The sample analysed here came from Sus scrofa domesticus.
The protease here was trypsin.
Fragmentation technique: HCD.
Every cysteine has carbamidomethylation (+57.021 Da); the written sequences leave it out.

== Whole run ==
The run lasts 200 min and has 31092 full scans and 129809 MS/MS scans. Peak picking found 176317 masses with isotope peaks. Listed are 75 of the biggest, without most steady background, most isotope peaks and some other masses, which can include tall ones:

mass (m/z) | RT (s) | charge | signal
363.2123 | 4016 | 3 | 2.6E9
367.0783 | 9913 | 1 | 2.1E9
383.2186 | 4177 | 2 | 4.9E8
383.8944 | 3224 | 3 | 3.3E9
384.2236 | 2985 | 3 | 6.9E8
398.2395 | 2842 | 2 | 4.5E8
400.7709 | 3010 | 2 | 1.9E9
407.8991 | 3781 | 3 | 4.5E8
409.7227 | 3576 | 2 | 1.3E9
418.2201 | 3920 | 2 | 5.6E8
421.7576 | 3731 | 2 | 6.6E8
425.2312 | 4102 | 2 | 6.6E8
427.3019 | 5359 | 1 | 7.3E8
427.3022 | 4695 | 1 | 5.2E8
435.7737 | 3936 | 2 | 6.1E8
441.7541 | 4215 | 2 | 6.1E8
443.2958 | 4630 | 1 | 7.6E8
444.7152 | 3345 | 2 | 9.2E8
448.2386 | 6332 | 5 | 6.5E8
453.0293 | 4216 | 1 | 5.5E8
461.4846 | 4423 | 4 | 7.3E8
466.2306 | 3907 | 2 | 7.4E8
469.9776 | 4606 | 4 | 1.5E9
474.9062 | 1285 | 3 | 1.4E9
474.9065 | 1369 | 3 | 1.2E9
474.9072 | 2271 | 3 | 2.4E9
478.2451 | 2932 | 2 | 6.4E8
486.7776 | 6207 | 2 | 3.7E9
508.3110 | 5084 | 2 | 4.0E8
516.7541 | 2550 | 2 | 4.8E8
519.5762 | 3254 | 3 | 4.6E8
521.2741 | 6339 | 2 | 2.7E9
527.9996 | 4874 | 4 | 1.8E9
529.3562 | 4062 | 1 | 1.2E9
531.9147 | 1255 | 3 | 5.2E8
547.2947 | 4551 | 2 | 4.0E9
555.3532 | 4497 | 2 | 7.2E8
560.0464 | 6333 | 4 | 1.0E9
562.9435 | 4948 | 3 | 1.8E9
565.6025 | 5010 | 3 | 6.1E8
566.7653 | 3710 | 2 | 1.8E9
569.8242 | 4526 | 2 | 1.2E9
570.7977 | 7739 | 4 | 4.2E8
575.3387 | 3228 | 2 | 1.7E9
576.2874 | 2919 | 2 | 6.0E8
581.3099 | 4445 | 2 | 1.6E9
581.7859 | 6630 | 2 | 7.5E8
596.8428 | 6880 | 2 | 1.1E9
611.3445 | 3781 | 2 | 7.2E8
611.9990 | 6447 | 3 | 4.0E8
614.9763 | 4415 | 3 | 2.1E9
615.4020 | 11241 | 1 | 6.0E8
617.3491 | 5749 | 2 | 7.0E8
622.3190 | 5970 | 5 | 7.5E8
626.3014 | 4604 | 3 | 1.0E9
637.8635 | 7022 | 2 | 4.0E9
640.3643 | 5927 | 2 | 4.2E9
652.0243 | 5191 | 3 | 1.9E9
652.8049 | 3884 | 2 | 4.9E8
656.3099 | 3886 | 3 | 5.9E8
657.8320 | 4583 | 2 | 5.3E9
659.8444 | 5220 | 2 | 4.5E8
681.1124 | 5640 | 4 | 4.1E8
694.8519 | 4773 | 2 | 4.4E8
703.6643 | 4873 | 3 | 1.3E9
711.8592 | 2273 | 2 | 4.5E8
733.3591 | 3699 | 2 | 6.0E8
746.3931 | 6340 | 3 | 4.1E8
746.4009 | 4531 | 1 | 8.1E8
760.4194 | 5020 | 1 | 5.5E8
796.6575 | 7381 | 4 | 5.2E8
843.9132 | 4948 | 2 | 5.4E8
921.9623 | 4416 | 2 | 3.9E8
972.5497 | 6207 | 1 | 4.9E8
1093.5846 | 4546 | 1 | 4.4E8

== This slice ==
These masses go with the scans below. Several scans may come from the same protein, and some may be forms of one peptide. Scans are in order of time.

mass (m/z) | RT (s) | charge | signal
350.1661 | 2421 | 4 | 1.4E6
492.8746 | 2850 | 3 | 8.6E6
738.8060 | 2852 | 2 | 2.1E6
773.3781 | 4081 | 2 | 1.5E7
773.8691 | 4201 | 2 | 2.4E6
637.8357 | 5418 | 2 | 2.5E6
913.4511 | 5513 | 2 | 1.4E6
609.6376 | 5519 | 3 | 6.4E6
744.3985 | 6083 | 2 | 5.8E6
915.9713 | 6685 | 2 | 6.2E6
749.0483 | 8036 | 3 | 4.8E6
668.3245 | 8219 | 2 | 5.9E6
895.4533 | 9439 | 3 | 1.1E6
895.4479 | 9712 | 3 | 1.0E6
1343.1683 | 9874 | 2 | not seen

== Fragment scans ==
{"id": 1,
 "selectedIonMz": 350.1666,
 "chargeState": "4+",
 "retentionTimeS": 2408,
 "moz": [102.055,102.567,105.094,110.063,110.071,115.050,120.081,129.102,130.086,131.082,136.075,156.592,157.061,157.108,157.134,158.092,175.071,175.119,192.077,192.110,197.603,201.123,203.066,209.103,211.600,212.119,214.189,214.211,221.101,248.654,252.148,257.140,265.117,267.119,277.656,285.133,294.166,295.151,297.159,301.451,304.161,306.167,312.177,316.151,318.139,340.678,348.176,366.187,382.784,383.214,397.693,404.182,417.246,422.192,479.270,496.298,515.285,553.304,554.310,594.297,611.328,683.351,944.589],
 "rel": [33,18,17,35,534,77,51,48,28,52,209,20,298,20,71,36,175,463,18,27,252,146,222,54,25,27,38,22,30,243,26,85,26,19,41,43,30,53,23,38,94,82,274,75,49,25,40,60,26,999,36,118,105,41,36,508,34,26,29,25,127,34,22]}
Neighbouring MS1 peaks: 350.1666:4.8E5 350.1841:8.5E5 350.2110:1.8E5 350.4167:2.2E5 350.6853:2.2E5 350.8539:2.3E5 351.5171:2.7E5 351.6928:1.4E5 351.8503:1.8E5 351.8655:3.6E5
Identified fragments: 175.12 y1, 304.16 y2, 417.25 y3, 554.31 y4, 277.66 y4^2+, 683.35 y5, 285.13 b2, 422.19 b3, 211.60 b3^2+, 157.11 y1-18, 158.09 y1-17, 397.69 y6-18^2+, 267.12 b2-18, 404.18 b3-18, 257.14 a2, 102.06 immonium E, 110.07 immonium H, 120.08 immonium F, 136.08 immonium Y
First choice: HFHYEEHLER via the M+1 peak
Confidence: 0.99
Not ruled out: nothing close
Source protein: Regulator of cell cycle (RGCC, A0A4X1VEI2)

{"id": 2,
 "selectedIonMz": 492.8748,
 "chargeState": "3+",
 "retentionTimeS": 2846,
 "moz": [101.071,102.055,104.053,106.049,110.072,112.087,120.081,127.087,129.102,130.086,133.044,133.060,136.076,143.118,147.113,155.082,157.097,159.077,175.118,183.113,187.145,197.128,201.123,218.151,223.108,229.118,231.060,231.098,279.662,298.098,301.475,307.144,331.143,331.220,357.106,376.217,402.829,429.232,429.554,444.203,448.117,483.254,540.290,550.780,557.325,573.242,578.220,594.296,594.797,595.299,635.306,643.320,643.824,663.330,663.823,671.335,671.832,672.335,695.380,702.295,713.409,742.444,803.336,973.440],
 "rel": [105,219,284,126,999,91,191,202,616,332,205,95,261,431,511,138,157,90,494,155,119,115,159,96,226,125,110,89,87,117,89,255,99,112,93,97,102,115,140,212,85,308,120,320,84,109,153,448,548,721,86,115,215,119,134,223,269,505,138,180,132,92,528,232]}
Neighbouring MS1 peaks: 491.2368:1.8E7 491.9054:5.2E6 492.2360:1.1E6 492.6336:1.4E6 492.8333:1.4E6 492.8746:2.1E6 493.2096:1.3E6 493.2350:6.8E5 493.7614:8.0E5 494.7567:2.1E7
Identified fragments: 147.11 y1, 307.14 y2, 444.20 y3, 573.24 y4, 702.30 y5, 803.34 y6, 973.44 y8, 229.12 b2, 129.10 y1-18, 130.09 y1-17, 201.12 a2, 331.14 int(CGL), 448.12 int(DDCG), 102.06 immonium E, 110.07 immonium H, 133.04 immonium C(cam)
First choice: LDDCGLTEEHCK
Confidence: 0.99
Not ruled out: nothing close
Source protein: Ribonuclease inhibitor (RNH1, P10775)

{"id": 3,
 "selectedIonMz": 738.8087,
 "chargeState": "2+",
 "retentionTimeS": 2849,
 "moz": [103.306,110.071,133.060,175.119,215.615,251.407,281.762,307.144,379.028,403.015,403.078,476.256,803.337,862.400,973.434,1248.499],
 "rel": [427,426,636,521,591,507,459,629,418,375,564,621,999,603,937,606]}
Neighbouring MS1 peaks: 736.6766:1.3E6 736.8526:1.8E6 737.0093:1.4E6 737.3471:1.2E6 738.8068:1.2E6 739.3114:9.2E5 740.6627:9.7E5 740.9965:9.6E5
Same neutral mass as scan 2, in a different charge state and at about the same time. Recurring here: scan 2's y2, y6 and y8.
Identified fragments: 307.14 y2, 803.34 y6, 973.43 y8, 1248.50 y10, 110.07 immonium H
First choice: LDDCGLTEEHCK
Confidence: 0.90
Not ruled out: nothing close
Source protein: Ribonuclease inhibitor (RNH1, P10775)

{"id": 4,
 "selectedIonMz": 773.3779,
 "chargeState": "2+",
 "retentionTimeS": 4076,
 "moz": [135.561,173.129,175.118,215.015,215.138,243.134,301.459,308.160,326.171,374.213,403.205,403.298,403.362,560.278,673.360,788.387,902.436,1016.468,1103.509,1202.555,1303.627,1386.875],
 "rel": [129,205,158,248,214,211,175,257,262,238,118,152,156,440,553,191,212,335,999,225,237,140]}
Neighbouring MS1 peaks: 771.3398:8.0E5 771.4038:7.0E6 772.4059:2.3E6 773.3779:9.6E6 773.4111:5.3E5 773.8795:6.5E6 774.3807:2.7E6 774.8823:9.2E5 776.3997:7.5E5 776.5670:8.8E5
Identified fragments: 175.12 y1, 374.21 y4, 560.28 y6, 673.36 y7, 788.39 y8, 902.44 y9, 1016.47 y10, 1103.51 y11, 1202.56 y12, 1303.63 y13, 243.13 b2, 326.17 b3-18, 215.14 a2
First choice: ELTVSNNDIGEAGAR
Confidence: 0.99
Not ruled out: nothing close
Source protein: Ribonuclease inhibitor (RNH1, P10775)

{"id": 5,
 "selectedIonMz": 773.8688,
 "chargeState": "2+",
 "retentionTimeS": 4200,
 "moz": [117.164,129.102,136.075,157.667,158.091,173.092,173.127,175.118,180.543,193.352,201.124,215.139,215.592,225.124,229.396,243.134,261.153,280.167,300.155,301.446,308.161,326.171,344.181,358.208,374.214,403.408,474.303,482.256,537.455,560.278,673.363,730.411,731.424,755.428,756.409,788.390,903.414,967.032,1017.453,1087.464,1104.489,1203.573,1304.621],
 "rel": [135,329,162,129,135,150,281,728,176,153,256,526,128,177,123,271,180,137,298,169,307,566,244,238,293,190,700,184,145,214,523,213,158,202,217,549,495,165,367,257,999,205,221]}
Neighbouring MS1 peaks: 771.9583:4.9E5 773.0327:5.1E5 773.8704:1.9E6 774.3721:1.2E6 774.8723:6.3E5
Relative to scan 4, this peptide measures about 0.98 Da heavier. Shared peaks include that scan's b2, y1, y4, y6, y7 and y8. Moved by the same mass: scan 4's y9 to 903.41, y10 to 1017.45, y11 to 1104.49.
Identified fragments: 175.12 y1, 374.21 y4, 560.28 y6, 673.36 y7, 788.39 y8, 903.41 y9, 1017.45 y10, 1104.49 y11, 243.13 b2, 344.18 b3, 158.09 y1-17, 1087.46 y11-17, 225.12 b2-18, 326.17 b3-18, 215.14 a2, 173.13 int(TV-28), 201.12 int(TV), 300.16 int(IGE)
First choice: ELTVSNN(deam)DIGEAGAR
Confidence: 0.99
Not ruled out: nothing close
Source protein: Ribonuclease inhibitor (RNH1, P10775)

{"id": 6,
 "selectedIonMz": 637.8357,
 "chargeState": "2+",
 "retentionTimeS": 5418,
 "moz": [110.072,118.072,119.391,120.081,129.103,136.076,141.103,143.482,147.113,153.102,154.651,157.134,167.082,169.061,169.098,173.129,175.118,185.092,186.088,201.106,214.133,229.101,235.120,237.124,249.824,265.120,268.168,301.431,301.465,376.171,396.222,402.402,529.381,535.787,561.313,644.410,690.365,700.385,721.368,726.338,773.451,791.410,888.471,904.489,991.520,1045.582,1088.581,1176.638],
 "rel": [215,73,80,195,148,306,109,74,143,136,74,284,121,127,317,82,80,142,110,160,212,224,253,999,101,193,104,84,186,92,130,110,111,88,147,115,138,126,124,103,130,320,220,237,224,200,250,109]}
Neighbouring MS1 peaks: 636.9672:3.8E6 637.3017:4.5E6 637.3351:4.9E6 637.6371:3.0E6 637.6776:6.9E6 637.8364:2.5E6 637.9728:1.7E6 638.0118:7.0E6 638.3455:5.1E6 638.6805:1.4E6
Identified fragments: 175.12 y1, 561.31 y4, 690.37 y5, 791.41 y6, 904.49 y7, 991.52 y8, 1088.58 y9, 186.09 b2, 535.79 y9-18^2+, 169.06 b2-17
First choice: ANPSLTELCLR via the M+1 peak
Confidence: 0.99
Not ruled out: nothing close
Source protein: Ribonuclease inhibitor (RNH1, P10775)

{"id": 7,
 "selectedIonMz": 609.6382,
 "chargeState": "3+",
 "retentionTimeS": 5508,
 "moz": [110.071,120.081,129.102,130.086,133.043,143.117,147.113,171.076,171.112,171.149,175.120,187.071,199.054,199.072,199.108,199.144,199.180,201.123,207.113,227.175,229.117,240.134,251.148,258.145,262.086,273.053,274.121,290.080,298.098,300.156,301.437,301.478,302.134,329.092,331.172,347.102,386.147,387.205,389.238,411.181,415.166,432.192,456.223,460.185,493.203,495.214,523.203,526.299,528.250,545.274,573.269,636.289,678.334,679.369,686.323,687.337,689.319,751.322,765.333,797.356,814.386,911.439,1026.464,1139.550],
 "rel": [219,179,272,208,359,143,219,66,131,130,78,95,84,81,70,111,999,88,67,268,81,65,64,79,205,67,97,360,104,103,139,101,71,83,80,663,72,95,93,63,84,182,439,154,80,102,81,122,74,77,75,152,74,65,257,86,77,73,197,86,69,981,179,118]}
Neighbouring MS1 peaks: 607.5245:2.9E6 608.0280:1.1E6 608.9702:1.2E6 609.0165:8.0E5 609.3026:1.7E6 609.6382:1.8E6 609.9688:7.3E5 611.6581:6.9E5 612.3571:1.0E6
Identified fragments: 147.11 y1, 389.24 y3, 526.30 y4, 686.32 y5, 814.39 y6, 911.44 y7, 456.22 y7^2+, 1026.46 y8, 1139.55 y9, 227.18 b2, 387.21 b3, 573.27 b5, 129.10 y1-18, 130.09 y1-17, 258.15 y2-18, 797.36 y6-17, 199.18 a2, 545.27 a5, 143.12 int(GL-28), 171.11 int(GL), 187.07 int(EG), 201.12 int(LD-28), 229.12 int(LD), 251.15 int(HL), 262.09 int(CE-28), 274.12 int(LC), 290.08 int(CE), 298.10 int(CH), 300.16 int(EGL), 329.09 int(CEG-18), 347.10 int(CEG), 386.15 int(PQC), 411.18 int(CHL), 460.19 int(LCEG), 523.20 int(PQCH), 636.29 int(PQCHL), 765.33 int(PQCHLE), 110.07 immonium H, 133.04 immonium C(cam)
First choice: LLCEGLLDPQCHLEK via the M+2 peak
Confidence: 0.99
Not ruled out: nothing close
Source protein: Ribonuclease inhibitor (RNH1, P10775)

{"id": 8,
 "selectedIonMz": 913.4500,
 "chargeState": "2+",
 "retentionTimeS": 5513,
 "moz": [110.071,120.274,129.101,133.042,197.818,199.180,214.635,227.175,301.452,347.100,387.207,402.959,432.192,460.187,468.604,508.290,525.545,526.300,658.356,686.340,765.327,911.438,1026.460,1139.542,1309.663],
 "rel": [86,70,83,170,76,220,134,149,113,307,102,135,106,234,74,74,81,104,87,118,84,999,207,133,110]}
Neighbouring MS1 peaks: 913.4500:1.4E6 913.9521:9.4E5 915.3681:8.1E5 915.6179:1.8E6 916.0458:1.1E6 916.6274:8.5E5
Identified fragments: 526.30 y4, 686.34 y5, 911.44 y7, 1026.46 y8, 1139.54 y9, 1309.66 y11, 227.18 b2, 387.21 b3, 129.10 y1-18, 508.29 y4-18, 199.18 a2, 347.10 int(CEG), 460.19 int(LCEG), 110.07 immonium H, 133.04 immonium C(cam)
First choice: LLCEGLLDPQCHLEK via the M+1 peak
Confidence: 0.99
Not ruled out: nothing close
Source protein: Ribonuclease inhibitor (RNH1, P10775)

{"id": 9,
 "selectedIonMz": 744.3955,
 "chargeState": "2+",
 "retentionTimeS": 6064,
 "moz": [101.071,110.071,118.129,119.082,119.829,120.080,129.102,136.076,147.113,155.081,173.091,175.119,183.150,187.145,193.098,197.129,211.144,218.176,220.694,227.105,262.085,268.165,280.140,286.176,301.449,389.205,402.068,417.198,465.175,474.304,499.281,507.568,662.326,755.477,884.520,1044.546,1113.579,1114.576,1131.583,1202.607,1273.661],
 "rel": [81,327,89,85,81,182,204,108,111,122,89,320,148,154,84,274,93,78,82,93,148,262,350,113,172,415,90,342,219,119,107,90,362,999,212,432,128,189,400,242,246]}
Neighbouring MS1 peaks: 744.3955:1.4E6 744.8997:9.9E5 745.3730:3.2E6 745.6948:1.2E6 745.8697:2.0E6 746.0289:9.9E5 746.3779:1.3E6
Identified fragments: 175.12 y1, 474.30 y4, 755.48 y7, 884.52 y8, 1044.55 y9, 1131.58 y10, 1273.66 y12, 286.18 b3, 1113.58 y10-18, 197.13 b2-18, 268.17 b3-18, 187.15 a2, 155.08 int(TA-18), 173.09 int(TA), 183.15 int(PL-28), 211.14 int(PL), 227.11 int(EP)
First choice: LTAASCEPLASVLR
Confidence: 0.99
Not ruled out: nothing close
Source protein: Ribonuclease inhibitor (RNH1, P10775)

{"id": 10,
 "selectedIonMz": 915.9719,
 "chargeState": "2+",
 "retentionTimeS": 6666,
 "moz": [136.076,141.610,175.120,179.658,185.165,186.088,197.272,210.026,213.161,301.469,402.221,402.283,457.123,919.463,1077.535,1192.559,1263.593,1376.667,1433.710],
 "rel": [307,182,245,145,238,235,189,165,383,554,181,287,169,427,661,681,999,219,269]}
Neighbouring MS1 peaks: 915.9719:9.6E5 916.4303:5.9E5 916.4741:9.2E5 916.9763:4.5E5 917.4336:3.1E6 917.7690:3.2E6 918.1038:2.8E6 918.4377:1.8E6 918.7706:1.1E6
Identified fragments: 175.12 y1, 919.46 y7, 1077.54 y9, 1192.56 y10, 1263.59 y11, 1376.67 y12, 1433.71 y13, 213.16 b2, 185.17 a2, 186.09 int(GQ)
First choice: VLGQGLADSACQLETLR
Confidence: 0.99
Not ruled out: nothing close
Source protein: Ribonuclease inhibitor (RNH1, P10775)

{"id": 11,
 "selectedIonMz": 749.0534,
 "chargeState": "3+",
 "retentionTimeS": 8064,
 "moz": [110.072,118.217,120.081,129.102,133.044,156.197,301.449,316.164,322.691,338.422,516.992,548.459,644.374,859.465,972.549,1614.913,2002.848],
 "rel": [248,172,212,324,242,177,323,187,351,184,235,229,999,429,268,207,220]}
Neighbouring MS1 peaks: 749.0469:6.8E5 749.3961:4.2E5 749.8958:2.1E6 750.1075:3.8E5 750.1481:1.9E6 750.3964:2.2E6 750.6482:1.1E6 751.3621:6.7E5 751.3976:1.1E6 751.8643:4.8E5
Identified fragments: 644.37 y6, 322.69 y6^2+, 859.47 y8, 972.55 y9, 133.04 immonium C(cam)
First choice: LGDSGIQELCQALSQPGTTLR via the M+1 peak
Confidence: 0.60
Not ruled out: nothing close
Source protein: Ribonuclease inhibitor (RNH1, P10775), if the peptide is right

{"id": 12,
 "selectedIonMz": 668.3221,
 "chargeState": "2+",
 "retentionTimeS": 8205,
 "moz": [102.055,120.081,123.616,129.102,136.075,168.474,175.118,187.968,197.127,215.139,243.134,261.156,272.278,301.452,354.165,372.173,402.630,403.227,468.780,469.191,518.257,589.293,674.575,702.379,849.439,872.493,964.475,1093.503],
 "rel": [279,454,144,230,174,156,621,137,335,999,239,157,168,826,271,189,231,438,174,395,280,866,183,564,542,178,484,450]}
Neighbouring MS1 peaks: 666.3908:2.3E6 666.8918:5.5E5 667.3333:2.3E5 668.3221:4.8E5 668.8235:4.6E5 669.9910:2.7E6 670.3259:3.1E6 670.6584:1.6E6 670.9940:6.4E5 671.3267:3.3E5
Identified fragments: 175.12 y1, 403.23 y3, 518.26 y4, 589.29 y5, 702.38 y6, 849.44 y7, 964.48 y8, 1093.50 y9, 243.13 b2, 372.17 b3, 354.17 b3-18, 469.19 b4-18, 102.06 a1, 215.14 a2, 120.08 immonium F
First choice: ELEDFIADLDR
Confidence: 0.99
Not ruled out: nothing close
Source protein: Regulator of cell cycle (RGCC, A0A4X1VEI2)

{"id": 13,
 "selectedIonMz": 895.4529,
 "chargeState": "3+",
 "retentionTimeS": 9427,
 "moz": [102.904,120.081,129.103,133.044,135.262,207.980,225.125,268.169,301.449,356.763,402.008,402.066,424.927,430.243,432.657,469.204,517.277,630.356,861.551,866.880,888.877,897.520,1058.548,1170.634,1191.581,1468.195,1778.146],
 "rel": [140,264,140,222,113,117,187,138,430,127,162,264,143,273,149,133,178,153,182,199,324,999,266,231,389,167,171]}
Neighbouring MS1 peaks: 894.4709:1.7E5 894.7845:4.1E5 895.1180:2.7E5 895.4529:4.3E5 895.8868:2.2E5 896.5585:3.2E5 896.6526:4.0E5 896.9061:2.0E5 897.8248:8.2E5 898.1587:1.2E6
Identified fragments: 430.24 y4, 517.28 y5, 630.36 y6, 897.52 y9, 1170.63 y11, 225.13 b2-18, 268.17 int(PGL), 133.04 immonium C(cam)
First choice: ELDLGSNGLGDAGIAELCPGLLSPASR via the M+2 peak
Confidence: 0.55
Not ruled out: ELDLGSN(deam)GLGDAGIAELCPGLLSPASR via the M+1 peak - 0.05
Deamidation and a 13C precursor both add about 1 Da.
Source protein: Ribonuclease inhibitor (RNH1, P10775), if the peptide is right

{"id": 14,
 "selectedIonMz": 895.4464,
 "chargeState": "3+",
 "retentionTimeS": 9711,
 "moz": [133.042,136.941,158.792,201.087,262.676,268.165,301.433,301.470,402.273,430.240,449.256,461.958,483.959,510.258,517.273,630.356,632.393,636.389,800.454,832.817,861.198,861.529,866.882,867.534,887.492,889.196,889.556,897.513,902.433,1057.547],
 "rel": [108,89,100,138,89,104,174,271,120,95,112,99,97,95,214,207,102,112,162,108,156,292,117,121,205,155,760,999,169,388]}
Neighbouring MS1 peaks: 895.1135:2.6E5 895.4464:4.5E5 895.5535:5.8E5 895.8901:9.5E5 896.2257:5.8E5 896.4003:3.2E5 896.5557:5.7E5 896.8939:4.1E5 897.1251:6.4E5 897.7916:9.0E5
Identified fragments: 430.24 y4, 517.27 y5, 630.36 y6, 800.45 y8, 897.51 y9, 449.26 y9^2+, 1057.55 y10, 510.26 b5-18, 268.17 int(PGL), 133.04 immonium C(cam)
First choice: ELDLGSN(deam)GLGDAGIAELCPGLLSPASR via the M+1 peak
Confidence: 0.60
Not ruled out: nothing close
Source protein: Ribonuclease inhibitor (RNH1, P10775), if the peptide is right

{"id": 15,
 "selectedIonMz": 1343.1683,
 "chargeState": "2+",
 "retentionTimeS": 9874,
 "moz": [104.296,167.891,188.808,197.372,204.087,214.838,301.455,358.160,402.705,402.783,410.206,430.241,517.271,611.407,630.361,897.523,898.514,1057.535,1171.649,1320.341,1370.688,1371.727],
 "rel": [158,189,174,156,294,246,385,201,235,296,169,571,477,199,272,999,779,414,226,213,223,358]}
Identified fragments: 430.24 y4, 517.27 y5, 630.36 y6, 897.52 y9, 1057.54 y10, 1370.69 y13, 358.16 b3
First choice: ELDLGSN(deam)GLGDAGIAELCPGLLSPASR via the M+2 peak
Confidence: 0.85
Not ruled out: nothing close
Source protein: Ribonuclease inhibitor (RNH1, P10775)

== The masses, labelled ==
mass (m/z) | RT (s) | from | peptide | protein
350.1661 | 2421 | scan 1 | HFHYEEHLER via the M+1 peak | RGCC
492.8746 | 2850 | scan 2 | LDDCGLTEEHCK | RNH1
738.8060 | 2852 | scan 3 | LDDCGLTEEHCK | RNH1
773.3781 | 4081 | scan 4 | ELTVSNNDIGEAGAR | RNH1
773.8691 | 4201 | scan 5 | ELTVSNN(deam)DIGEAGAR | RNH1
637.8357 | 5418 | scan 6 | ANPSLTELCLR via the M+1 peak | RNH1
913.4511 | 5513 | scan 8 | LLCEGLLDPQCHLEK via the M+1 peak | RNH1
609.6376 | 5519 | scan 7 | LLCEGLLDPQCHLEK via the M+2 peak | RNH1
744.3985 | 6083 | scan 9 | LTAASCEPLASVLR | RNH1
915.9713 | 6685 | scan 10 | VLGQGLADSACQLETLR | RNH1
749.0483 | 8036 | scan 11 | LGDSGIQELCQALSQPGTTLR via the M+1 peak (uncertain) | RNH1, if the peptide is right
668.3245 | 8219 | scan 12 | ELEDFIADLDR | RGCC
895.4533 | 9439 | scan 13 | ELDLGSNGLGDAGIAELCPGLLSPASR via the M+2 peak (uncertain) | RNH1, if the peptide is right
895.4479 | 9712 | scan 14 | ELDLGSN(deam)GLGDAGIAELCPGLLSPASR via the M+1 peak (uncertain) | RNH1, if the peptide is right
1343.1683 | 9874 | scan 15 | ELDLGSN(deam)GLGDAGIAELCPGLLSPASR via the M+2 peak | RNH1

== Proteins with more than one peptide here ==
- Scans 1 and 12: 2 peptides of Regulator of cell cycle (RGCC, A0A4X1VEI2). These scans cover residues 50-59 and 122-132 of its 137 residues.
- Scans 2, 3, 4, 5, 6, 7, 8, 9, 10 and 15: 7 peptides of Ribonuclease inhibitor (RNH1, P10775). These scans cover residues 30-41, 49-59, 127-141, 149-162, 169-200 and 226-252 of its 456 residues. Scans 11, 13 and 14 may belong here too.